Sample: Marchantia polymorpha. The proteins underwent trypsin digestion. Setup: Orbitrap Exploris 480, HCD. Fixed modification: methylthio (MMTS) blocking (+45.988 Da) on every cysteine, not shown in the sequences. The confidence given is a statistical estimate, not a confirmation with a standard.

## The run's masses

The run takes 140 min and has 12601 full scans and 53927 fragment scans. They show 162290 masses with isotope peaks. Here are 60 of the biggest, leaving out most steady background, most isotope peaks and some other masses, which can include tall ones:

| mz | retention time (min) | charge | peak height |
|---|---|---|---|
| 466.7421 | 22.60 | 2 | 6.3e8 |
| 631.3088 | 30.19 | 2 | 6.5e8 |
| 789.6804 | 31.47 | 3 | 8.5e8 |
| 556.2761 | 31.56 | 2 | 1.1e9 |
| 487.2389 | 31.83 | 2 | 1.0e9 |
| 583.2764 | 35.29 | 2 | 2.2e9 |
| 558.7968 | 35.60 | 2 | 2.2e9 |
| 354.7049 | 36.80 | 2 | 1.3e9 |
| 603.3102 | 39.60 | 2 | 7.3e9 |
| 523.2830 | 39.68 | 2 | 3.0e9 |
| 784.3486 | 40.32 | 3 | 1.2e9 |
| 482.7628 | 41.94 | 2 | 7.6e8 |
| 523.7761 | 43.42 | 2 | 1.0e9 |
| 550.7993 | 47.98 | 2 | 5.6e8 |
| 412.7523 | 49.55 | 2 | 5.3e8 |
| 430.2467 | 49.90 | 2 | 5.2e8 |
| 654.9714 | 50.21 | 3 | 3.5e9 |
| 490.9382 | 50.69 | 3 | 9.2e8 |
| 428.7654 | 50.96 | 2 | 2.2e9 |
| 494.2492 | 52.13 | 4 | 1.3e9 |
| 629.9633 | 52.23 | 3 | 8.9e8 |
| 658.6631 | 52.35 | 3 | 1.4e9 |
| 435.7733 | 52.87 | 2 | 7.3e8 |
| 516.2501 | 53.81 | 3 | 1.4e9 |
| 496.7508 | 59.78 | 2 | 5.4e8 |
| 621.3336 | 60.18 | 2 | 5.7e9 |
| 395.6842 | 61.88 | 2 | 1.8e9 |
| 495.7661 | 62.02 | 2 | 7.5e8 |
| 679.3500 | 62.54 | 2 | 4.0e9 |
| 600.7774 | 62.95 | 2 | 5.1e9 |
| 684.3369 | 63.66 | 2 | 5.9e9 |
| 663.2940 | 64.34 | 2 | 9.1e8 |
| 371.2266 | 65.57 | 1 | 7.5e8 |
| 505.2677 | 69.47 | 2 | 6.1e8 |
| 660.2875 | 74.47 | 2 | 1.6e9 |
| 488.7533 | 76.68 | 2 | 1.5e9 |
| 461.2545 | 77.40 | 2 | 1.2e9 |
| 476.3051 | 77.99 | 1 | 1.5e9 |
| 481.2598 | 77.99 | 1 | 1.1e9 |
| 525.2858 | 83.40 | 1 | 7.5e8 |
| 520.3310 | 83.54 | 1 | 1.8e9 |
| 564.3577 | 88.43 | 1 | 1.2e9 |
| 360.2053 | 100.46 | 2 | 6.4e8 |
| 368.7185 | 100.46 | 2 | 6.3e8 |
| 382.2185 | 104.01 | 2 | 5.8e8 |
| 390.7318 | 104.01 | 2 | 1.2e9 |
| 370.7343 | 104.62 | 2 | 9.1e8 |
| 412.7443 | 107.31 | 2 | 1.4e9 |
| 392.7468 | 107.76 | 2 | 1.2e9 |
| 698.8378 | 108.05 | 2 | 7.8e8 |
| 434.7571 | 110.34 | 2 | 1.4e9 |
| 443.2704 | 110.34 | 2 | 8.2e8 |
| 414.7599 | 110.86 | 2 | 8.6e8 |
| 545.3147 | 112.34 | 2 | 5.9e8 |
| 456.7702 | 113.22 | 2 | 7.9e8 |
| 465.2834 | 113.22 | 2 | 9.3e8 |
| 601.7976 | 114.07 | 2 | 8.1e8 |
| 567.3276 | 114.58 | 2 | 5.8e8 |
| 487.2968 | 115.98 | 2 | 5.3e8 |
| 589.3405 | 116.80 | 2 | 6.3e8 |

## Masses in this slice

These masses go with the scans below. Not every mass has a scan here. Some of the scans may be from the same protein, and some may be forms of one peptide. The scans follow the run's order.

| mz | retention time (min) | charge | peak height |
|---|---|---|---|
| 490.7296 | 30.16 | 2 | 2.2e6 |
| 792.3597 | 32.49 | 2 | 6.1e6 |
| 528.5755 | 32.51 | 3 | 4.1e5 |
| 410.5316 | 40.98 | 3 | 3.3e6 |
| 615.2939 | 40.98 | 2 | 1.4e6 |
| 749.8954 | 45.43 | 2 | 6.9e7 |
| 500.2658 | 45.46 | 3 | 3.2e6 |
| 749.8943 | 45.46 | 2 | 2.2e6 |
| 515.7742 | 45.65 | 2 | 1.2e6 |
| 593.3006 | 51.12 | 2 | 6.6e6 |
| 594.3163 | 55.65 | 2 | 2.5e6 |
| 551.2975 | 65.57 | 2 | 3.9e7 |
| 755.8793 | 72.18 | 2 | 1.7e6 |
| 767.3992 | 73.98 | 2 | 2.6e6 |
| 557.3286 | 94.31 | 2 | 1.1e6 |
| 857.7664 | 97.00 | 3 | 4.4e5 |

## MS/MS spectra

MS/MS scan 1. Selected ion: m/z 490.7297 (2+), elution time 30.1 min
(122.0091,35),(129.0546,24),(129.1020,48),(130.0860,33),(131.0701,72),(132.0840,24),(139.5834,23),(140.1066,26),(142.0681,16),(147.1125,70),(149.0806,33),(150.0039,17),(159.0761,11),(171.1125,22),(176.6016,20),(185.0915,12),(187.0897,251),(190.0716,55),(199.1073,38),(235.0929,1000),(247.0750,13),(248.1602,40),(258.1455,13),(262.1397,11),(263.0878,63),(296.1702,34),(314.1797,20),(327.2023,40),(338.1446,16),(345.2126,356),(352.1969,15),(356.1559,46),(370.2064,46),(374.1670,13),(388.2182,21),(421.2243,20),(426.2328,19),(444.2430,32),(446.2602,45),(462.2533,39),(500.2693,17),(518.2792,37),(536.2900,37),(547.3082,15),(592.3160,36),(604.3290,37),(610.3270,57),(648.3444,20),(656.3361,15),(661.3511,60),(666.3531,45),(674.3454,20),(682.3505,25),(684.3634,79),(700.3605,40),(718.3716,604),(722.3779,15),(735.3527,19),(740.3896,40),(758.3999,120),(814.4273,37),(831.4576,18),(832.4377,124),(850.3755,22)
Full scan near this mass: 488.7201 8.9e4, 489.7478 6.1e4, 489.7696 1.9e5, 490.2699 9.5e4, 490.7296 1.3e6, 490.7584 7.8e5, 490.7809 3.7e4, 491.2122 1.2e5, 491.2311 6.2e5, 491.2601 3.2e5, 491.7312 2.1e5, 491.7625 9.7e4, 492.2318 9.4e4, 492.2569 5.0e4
Candidate: CIGGGTTPTK
Estimated confidence: near certain
Marked peaks:
a1 122.0091
y1-H2O 129.1020
y1-NH3 130.0860
y1 147.1125
GT internal 159.0761
IG internal 171.1125
TP internal 199.1073
a2 235.0929
y2 248.1602
b2 263.0878
y3-H2O 327.2023
y3 345.2126
y4 446.2602
y5 547.3082
y6 604.3290
y7 661.3511
y8-H2O 700.3605
y8 718.3716
y9-NH3 814.4273
y9 831.4576

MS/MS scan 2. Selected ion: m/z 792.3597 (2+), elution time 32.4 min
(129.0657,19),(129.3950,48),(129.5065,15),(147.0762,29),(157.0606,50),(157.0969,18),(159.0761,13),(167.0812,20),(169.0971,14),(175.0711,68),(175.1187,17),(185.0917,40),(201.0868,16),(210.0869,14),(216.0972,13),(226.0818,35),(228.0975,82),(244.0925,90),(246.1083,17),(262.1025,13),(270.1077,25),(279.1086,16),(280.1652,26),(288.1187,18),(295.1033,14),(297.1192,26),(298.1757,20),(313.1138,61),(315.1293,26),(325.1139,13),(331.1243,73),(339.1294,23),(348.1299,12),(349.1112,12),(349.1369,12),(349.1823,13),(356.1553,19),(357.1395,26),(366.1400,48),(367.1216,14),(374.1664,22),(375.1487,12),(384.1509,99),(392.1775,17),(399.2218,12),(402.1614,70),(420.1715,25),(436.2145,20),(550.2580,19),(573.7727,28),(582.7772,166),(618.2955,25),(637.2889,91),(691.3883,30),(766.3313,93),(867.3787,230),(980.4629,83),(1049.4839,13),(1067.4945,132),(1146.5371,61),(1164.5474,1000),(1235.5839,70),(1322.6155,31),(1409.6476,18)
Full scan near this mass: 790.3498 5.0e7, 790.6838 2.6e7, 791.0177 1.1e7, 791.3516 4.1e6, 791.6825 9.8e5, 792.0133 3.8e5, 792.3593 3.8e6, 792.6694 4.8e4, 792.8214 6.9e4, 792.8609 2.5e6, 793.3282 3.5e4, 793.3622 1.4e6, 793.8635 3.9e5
Candidate: SSSSAPSLTESNSSSR
Estimated confidence: near certain
Marked peaks:
a2 147.0762
b2-H2O 157.0606
PS-CO internal 157.0969
SA internal 159.0761
PS-H2O internal 167.0812
AP internal 169.0971
b2 175.0711
y1 175.1187
PS internal 185.0917
SSA-H2O internal 228.0975
b3-H2O 244.0925
SSA internal 246.1083
b3 262.1025
PSL-H2O internal 280.1652
PSL internal 298.1757
b4-H2O 331.1243
b4 349.1369
y3 349.1823
a5 392.1775
PSLT internal 399.2218
b5-H2O 402.1614
b5 420.1715
y4 436.2145
y5 550.2580
y11-H2O(2+) 573.7727
y11(2+) 582.7772
y12(2+) 618.2955
y6 637.2889
y7 766.3313
y8 867.3787
y9 980.4629
y10-H2O 1049.4839
y10 1067.4945
y11-H2O 1146.5371
y11 1164.5474
y12 1235.5839
y13 1322.6155
y14 1409.6476

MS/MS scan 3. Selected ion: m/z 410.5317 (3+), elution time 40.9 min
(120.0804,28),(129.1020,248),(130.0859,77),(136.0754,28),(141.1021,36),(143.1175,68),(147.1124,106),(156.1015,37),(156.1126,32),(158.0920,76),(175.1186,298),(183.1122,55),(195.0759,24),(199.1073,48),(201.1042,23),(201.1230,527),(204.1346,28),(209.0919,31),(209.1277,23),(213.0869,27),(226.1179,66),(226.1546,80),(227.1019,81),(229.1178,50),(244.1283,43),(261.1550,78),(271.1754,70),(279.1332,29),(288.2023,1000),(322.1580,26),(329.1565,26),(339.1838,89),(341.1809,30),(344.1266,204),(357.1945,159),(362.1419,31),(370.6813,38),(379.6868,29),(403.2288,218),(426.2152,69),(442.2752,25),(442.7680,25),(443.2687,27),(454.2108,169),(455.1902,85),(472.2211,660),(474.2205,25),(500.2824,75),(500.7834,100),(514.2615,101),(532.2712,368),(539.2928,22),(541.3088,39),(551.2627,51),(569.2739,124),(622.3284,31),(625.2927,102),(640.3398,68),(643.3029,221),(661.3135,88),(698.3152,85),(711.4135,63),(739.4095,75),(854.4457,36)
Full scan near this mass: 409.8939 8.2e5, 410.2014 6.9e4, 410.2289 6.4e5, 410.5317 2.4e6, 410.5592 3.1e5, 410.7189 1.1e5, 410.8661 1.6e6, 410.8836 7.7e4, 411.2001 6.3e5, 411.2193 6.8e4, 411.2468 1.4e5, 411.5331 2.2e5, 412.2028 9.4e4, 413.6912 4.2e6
Candidate: KPMDPEEDLR
Estimated confidence: near certain
Marked peaks:
y1-NH3 158.0920
y1 175.1186
PE-CO internal 199.1073
DL-CO internal 201.1230
PE-H2O internal 209.0919
b2-NH3 209.1277
DP internal 213.0869
b2 226.1546
PE internal 227.1019
DL internal 229.1178
y2-NH3 271.1754
y2 288.2023
y5-H2O(2+) 322.1580
b3-H2O 339.1838
PMD internal 344.1266
b3 357.1945
y6-H2O(2+) 370.6813
y6(2+) 379.6868
y3 403.2288
b4-H2O 454.2108
b4-NH3 455.1902
b4 472.2211
y4-H2O 514.2615
y4 532.2712
b5-H2O 551.2627
b5 569.2739
y5-H2O 643.3029
y5 661.3135
b6 698.3152

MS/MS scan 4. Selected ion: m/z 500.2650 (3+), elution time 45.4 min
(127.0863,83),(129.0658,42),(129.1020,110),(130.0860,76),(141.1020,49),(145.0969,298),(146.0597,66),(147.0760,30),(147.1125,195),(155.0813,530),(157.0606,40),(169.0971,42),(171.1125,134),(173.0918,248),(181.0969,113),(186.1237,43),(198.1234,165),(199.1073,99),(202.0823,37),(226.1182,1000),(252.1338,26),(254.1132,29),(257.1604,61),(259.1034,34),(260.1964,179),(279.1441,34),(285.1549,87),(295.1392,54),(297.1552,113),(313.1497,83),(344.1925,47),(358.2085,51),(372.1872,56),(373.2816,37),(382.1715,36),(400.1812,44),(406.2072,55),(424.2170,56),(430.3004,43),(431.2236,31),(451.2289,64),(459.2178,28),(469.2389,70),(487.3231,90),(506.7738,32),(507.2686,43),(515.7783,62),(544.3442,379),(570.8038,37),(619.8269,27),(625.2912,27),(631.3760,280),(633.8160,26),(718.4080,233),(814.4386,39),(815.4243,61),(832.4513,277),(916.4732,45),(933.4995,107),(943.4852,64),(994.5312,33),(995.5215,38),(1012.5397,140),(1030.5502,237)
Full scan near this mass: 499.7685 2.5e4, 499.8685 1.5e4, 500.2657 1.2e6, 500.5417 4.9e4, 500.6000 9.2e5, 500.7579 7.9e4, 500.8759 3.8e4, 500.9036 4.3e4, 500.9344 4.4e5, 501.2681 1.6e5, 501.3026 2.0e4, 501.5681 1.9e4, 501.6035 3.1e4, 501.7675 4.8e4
Candidate: ATAPQPTNSSGGGILK
Estimated confidence: near certain
Marked peaks:
y1-H2O 129.1020
y1-NH3 130.0860
AP-CO internal 141.1020
a2 145.0969
y1 147.1125
b2-H2O 155.0813
AP internal 169.0971
GI internal 171.1125
b2 173.0918
PT-H2O internal 181.0969
PT internal 199.1073
NS internal 202.0823
b3-H2O 226.1182
SGGG internal 259.1034
y2 260.1964
GGGI internal 285.1549
PTN-H2O internal 295.1392
APQ internal 297.1552
PTN internal 313.1497
y3 373.2816
PTNS internal 400.1812
PQPT internal 424.2170
y4 430.3004
b5-H2O 451.2289
b5 469.2389
y5 487.3231
y11-H2O(2+) 506.7738
y11-NH3(2+) 507.2686
y11(2+) 515.7783
y6 544.3442
y12-H2O(2+) 570.8038
y13-NH3(2+) 619.8269
PQPTNS internal 625.2912
y7 631.3760
y8 718.4080
y9-H2O 814.4386
y9-NH3 815.4243
y9 832.4513
y10-NH3 916.4732
y10 933.4995
y11-H2O 1012.5397
y11 1030.5502

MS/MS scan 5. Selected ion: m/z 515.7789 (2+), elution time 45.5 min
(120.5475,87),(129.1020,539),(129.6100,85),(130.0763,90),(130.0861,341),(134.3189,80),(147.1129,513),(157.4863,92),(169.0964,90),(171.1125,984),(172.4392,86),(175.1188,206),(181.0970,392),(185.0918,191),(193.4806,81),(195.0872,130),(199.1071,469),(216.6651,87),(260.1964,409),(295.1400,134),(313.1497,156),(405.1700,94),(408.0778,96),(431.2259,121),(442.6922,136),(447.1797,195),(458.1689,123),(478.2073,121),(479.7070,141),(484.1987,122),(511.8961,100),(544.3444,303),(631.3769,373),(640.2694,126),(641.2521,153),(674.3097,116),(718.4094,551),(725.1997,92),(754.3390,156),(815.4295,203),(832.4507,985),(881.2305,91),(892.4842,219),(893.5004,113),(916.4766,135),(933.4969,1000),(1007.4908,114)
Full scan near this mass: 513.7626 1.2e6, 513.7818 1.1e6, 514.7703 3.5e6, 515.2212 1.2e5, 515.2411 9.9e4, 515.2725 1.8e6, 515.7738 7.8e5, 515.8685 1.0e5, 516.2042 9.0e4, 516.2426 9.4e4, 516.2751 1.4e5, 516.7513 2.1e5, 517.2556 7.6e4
Compared with scan 4, this peptide measures about 468.23 Da lighter. Shared peaks include that scan's y1, y2, y6, y7, y8, y9 and y10.
Candidate: PTNSSGGGILK
Estimated confidence: near certain
Marked peaks:
y1-H2O 129.1020
y1-NH3 130.0861
y1 147.1129
a2 171.1125
b2-H2O 181.0970
b2 199.1071
y2 260.1964
b3-H2O 295.1400
b3 313.1497
y6 544.3444
y7 631.3769
b8-H2O 640.2694
b8-NH3 641.2521
y8 718.4094
b9-NH3 754.3390
y9-NH3 815.4295
y9 832.4507
y10-NH3 916.4766
y10 933.4969

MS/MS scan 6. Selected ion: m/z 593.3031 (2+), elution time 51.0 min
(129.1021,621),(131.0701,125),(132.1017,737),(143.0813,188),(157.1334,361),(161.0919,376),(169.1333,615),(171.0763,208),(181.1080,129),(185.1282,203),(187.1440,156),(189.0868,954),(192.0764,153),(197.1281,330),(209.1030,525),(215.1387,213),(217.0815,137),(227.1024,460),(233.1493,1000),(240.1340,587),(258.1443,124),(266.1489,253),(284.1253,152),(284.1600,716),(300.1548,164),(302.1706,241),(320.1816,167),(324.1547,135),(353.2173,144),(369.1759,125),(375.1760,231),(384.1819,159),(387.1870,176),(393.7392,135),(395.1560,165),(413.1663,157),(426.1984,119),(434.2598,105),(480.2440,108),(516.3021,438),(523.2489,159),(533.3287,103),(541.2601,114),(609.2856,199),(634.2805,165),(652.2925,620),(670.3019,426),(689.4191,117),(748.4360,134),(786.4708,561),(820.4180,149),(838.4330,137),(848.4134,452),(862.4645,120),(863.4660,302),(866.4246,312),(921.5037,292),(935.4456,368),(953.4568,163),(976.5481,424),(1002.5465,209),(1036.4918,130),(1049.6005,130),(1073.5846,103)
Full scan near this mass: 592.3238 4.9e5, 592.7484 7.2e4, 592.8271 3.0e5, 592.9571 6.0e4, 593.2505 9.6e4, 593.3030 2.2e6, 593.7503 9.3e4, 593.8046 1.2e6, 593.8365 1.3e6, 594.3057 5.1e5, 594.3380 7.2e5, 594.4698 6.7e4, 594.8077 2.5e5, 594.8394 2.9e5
Candidate: EKEGPEPVSTL
Estimated confidence: near certain
Marked peaks:
y1 132.1017
y2-H2O 215.1387
y2 233.1493
b2-H2O 240.1340
b2 258.1443
PVS-H2O internal 266.1489
EGP internal 284.1253
PVS internal 284.1600
y3-H2O 302.1706
y3 320.1816
PEP internal 324.1547
b3-H2O 369.1759
b7-H2O(2+) 375.1760
b7(2+) 384.1819
b3 387.1870
EGPE internal 413.1663
b4-H2O 426.1984
y5 516.3021
b5-H2O 523.2489
b5 541.2601
b6-H2O 652.2925
b6 670.3019
a8 838.4330
b8-H2O 848.4134
b8 866.4246
b9-H2O 935.4456
b9 953.4568
b10-H2O 1036.4918

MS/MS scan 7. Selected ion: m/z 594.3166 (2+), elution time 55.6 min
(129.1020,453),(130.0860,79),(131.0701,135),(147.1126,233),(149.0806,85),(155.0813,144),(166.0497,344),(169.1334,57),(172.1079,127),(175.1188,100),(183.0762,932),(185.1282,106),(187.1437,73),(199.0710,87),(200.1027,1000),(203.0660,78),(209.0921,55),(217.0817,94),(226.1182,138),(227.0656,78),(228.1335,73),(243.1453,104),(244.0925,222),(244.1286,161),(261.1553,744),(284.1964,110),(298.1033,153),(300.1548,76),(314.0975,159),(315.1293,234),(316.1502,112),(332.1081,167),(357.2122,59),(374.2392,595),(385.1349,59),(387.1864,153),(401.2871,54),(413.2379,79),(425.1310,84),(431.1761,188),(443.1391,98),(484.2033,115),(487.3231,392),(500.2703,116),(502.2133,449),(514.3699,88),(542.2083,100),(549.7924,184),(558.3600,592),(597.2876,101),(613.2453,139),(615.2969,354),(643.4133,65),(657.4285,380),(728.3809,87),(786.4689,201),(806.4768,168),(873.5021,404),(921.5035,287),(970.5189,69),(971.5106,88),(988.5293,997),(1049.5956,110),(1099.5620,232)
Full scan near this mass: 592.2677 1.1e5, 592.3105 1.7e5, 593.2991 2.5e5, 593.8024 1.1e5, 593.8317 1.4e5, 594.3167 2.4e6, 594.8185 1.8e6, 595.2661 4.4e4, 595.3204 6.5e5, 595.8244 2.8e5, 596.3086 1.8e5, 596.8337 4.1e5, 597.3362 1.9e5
Candidate: AQDSEVALLNK
Estimated confidence: near certain
Marked peaks:
y1-H2O 129.1020
y1-NH3 130.0860
y1 147.1126
a2 172.1079
b2-NH3 183.0762
AL internal 185.1282
SE-H2O internal 199.0710
b2 200.1027
DS internal 203.0660
SE internal 217.0817
LN internal 228.1335
y2-H2O 243.1453
QD internal 244.0925
y2-NH3 244.1286
y2 261.1553
VAL internal 284.1964
b3-NH3 298.1033
EVA internal 300.1548
DSE-H2O internal 314.0975
b3 315.1293
SEV internal 316.1502
DSE internal 332.1081
y3-NH3 357.2122
y3 374.2392
b4-NH3 385.1349
SEVA internal 387.1864
EVAL internal 413.2379
DSEV internal 431.1761
y4 487.3231
y10-H2O(2+) 549.7924
y5 558.3600
b6-NH3 613.2453
y6 657.4285
y7 786.4689
y8 873.5021
y9-H2O 970.5189
y9-NH3 971.5106
y9 988.5293
y10-NH3 1099.5620

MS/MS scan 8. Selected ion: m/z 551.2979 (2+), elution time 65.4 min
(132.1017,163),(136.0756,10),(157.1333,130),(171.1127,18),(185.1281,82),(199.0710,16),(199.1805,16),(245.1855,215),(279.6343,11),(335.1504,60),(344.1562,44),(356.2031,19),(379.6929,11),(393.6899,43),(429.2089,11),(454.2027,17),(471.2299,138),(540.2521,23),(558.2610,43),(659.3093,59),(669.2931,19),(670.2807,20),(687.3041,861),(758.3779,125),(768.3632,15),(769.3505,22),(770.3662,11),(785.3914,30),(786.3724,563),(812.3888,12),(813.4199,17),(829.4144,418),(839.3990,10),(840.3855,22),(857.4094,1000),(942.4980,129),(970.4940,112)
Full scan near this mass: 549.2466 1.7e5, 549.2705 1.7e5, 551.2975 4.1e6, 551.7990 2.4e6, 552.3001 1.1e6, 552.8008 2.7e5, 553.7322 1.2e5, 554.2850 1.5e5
Candidate: RAQDSEVALL
Estimated confidence: near certain
Marked peaks:
y1 132.1017
AL-CO internal 157.1333
VA internal 171.1127
AL internal 185.1281
y2 245.1855
b5(2+) 279.6343
b6-H2O(2+) 335.1504
b6(2+) 344.1562
b3 356.2031
b7(2+) 393.6899
b8(2+) 429.2089
b4-NH3 454.2027
b4 471.2299
b5-H2O 540.2521
b5 558.2610
a6 659.3093
b6-H2O 669.2931
b6-NH3 670.2807
b6 687.3041
a7 758.3779
b7-H2O 768.3632
b7-NH3 769.3505
b7 786.3724
a8 829.4144
b8-H2O 839.3990
b8-NH3 840.3855
b8 857.4094
a9 942.4980
b9 970.4940

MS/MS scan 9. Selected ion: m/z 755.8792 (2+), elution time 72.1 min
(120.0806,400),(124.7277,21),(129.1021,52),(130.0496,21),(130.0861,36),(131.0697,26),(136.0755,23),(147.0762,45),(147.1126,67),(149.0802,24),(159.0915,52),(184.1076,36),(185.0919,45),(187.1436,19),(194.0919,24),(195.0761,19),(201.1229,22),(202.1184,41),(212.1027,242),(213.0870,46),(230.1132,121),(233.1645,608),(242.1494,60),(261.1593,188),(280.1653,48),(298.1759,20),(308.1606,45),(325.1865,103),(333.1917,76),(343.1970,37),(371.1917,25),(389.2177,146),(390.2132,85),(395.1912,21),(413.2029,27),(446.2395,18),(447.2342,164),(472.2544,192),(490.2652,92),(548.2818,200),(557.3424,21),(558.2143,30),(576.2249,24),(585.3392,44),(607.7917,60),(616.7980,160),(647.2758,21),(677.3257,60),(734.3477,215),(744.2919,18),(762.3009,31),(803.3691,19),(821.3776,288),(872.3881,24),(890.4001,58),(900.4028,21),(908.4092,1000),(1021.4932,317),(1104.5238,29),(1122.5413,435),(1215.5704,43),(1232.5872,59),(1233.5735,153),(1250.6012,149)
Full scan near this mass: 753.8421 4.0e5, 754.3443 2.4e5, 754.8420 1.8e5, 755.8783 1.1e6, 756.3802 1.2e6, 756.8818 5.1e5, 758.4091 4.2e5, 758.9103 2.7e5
Candidate: FIQTISSGETGGWK
Estimated confidence: near certain
Marked peaks:
imm F 120.0806
y1-H2O 129.1021
y1-NH3 130.0861
y1 147.1126
imm W 159.0915
IS internal 201.1229
QT-CO internal 202.1184
QT-H2O internal 212.1027
QT internal 230.1132
a2 233.1645
IQ internal 242.1494
b2 261.1593
IQT-H2O internal 325.1865
y2 333.1917
IQT internal 343.1970
b3 389.2177
y3 390.2132
y4 447.2342
b4-H2O 472.2544
b4 490.2652
y5 548.2818
b5-H2O 585.3392
y12-H2O(2+) 616.7980
y6 677.3257
y7 734.3477
y8-H2O 803.3691
y8 821.3776
y9-H2O 890.4001
y9 908.4092
y10 1021.4932
b11-NH3 1104.5238
y11 1122.5413
y12-H2O 1232.5872
y12-NH3 1233.5735
y12 1250.6012

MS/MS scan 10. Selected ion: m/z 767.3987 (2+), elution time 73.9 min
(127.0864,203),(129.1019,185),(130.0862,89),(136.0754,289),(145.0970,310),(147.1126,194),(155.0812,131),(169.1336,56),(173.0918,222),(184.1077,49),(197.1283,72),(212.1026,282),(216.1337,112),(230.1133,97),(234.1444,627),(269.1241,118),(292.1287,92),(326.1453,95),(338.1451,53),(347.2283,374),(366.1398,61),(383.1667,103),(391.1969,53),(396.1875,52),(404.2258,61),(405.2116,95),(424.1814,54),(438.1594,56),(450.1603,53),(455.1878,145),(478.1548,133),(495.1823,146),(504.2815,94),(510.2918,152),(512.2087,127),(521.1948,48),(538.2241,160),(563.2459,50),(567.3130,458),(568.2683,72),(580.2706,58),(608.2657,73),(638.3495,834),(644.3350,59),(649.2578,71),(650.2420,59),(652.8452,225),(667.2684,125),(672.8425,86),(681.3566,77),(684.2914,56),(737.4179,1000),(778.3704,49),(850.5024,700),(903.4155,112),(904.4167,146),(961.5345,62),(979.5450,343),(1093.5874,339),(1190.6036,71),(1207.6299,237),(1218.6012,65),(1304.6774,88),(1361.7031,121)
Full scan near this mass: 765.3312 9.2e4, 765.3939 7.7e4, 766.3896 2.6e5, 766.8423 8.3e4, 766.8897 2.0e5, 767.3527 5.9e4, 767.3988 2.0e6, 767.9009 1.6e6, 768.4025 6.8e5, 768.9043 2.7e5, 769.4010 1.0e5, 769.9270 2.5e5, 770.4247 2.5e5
Candidate: TAGPNNEIVAGYLSK
Estimated confidence: near certain
Marked peaks:
y1-H2O 129.1019
y1-NH3 130.0862
imm Y 136.0754
a2 145.0970
y1 147.1126
b2-H2O 155.0812
b2 173.0918
b3-H2O 212.1026
y2-H2O 216.1337
b3 230.1133
y2 234.1444
GPN internal 269.1241
AGY internal 292.1287
PNN internal 326.1453
y3 347.2283
GPNN internal 383.1667
VAGY internal 391.1969
AGYL internal 405.2116
b5-NH3 424.1814
PNNE internal 455.1878
y4 510.2918
b6-NH3 538.2241
y5 567.3130
PNNEI internal 568.2683
y6 638.3495
y12-NH3(2+) 644.3350
y12(2+) 652.8452
b7-NH3 667.2684
y13-NH3(2+) 672.8425
y13(2+) 681.3566
b7 684.2914
y7 737.4179
y8 850.5024
y9-H2O 961.5345
y9 979.5450
y10 1093.5874
y11-NH3 1190.6036
y11 1207.6299
y12 1304.6774
y13 1361.7031

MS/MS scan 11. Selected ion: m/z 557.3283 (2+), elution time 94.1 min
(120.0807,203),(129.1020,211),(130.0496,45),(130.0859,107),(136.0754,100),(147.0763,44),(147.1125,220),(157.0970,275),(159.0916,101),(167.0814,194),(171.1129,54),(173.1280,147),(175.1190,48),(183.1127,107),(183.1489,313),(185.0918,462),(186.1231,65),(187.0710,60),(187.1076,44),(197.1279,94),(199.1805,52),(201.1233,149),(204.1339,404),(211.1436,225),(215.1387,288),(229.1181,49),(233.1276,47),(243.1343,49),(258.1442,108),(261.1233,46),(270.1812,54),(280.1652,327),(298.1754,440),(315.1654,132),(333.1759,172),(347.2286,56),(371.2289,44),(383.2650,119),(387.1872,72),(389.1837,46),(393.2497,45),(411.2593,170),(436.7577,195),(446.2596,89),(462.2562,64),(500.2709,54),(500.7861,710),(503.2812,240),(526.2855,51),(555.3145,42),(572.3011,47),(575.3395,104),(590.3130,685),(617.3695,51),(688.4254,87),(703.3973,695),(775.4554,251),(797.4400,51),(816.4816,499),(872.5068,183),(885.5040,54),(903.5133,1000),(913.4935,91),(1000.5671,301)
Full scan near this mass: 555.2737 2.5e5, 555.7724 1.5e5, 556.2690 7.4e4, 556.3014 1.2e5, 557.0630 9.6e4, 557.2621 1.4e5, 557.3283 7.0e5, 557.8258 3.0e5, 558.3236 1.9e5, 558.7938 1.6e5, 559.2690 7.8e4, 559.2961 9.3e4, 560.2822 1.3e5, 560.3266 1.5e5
Candidate: LPSLLSGLEGK
Estimated confidence: near certain
Marked peaks:
y1-H2O 129.1020
y1-NH3 130.0859
y1 147.1125
PS-CO internal 157.0970
PS-H2O internal 167.0814
GL internal 171.1129
SL-CO internal 173.1280
SL-H2O internal 183.1127
a2 183.1489
PS internal 185.0918
y2-H2O 186.1231
EG internal 187.0710
y2-NH3 187.1076
SL internal 201.1233
y2 204.1339
b2 211.1436
LE-CO internal 215.1387
LE internal 243.1343
LSG internal 258.1442
a3 270.1812
b3-H2O 280.1652
b3 298.1754
y3-H2O 315.1654
y3 333.1759
LLSG internal 371.2289
a4 383.2650
SGLE internal 387.1872
b4-H2O 393.2497
b4 411.2593
y4 446.2596
y10(2+) 500.7861
y5 503.2812
PSLLSG internal 555.3145
y6-H2O 572.3011
y6 590.3130
y7 703.3973
y8 816.4816
y9-H2O 885.5040
y9 903.5133
y10 1000.5671

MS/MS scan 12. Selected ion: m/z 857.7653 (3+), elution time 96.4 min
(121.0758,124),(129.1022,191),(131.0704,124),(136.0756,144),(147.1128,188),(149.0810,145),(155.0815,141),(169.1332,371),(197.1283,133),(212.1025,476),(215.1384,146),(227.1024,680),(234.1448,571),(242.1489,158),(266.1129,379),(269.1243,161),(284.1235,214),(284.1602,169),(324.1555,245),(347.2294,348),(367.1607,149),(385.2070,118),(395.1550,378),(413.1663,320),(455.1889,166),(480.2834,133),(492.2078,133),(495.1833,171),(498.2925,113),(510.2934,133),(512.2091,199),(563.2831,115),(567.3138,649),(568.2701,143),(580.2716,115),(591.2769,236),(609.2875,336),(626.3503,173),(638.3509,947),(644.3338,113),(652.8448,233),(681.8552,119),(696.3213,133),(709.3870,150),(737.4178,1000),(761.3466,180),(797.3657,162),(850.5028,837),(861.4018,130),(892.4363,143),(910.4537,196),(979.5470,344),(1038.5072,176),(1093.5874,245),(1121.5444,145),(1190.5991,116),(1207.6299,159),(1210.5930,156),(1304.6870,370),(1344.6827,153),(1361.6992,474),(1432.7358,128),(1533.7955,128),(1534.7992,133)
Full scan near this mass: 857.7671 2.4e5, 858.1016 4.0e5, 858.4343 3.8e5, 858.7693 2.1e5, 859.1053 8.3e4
Relative to scan 10, the neutral mass is about 1037.49 Da heavier. Shared peaks include that scan's y7, y8, y9, y10, y11, y12, y12(2+) and y13. Shifted by that mass: scan 10's b2 to 1210.5930 (b12 here).
Candidate: EGPEPVSTLQTAGPNNEIVAGYLSK
Estimated confidence: near certain
Marked peaks:
y1-H2O 129.1022
imm Y 136.0756
y1 147.1128
GP internal 155.0815
PV-CO internal 169.1332
PV internal 197.1283
PN internal 212.1025
TL internal 215.1384
PE internal 227.1024
y2 234.1448
LQ internal 242.1489
b3-H2O 266.1129
GPN internal 269.1243
b3 284.1235
y5(2+) 284.1602
PEP internal 324.1555
y3 347.2294
PVST internal 385.2070
b4-H2O 395.1550
b4 413.1663
PNNE internal 455.1889
b5-H2O 492.2078
PVSTL internal 498.2925
y4 510.2934
y5 567.3138
PNNEI internal 568.2701
b6-H2O 591.2769
b6 609.2875
PVSTLQ internal 626.3503
y6 638.3509
y12-NH3(2+) 644.3338
y12(2+) 652.8448
b7 696.3213
y7 737.4178
b8 797.3657
y8 850.5028
b9-H2O 892.4363
b9 910.4537
y9 979.5470
b10 1038.5072
y10 1093.5874
b11-H2O 1121.5444
y11-NH3 1190.5991
y11 1207.6299
b12 1210.5930
y12 1304.6870
y13-NH3 1344.6827
y13 1361.6992
y14 1432.7358
y15 1533.7955
y15 13C 1534.7992

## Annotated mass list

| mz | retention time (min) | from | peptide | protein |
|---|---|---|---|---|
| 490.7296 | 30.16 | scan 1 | CIGGGTTPTK | dynamin GTPase (A0A176WGT2) |
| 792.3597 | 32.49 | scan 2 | SSSSAPSLTESNSSSR | dynamin GTPase (A0A176WGT2) |
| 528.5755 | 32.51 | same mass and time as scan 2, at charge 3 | SSSSAPSLTESNSSSR | dynamin GTPase (A0A176WGT2) |
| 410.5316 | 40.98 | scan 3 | KPMDPEEDLR | dynamin GTPase (A0A176WGT2) |
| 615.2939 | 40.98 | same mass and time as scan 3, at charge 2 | KPMDPEEDLR | dynamin GTPase (A0A176WGT2) |
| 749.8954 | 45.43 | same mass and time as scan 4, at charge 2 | ATAPQPTNSSGGGILK | dynamin GTPase (A0A176WGT2) |
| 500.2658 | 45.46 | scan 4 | ATAPQPTNSSGGGILK | dynamin GTPase (A0A176WGT2) |
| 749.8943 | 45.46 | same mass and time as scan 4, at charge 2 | ATAPQPTNSSGGGILK | dynamin GTPase (A0A176WGT2) |
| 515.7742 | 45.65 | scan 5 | PTNSSGGGILK | dynamin GTPase (A0A176WGT2) |
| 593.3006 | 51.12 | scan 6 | EKEGPEPVSTL | dynamin GTPase (A0A176WGT2) |
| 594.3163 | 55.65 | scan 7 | AQDSEVALLNK | dynamin GTPase (A0A176WGT2) |
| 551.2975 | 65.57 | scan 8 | RAQDSEVALL | dynamin GTPase (A0A176WGT2) |
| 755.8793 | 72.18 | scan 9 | FIQTISSGETGGWK | dynamin GTPase (A0A176WGT2) |
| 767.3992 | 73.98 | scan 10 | TAGPNNEIVAGYLSK | dynamin GTPase (A0A176WGT2) |
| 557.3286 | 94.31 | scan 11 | LPSLLSGLEGK | dynamin GTPase (A0A176WGT2) |
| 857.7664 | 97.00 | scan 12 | EGPEPVSTLQTAGPNNEIVAGYLSK | dynamin GTPase (A0A176WGT2) |

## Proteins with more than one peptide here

- Scans 1, 2, 3, 4, 5, 6, 7, 8, 9, 10, 11 and 12: 12 peptides of dynamin GTPase (AXG93_1838s1110, A0A176WGT2). These scans cover residues 304-314, 351-364, 521-548, 558-584, 707-716, 731-746 and 758-767 of its 955 residues.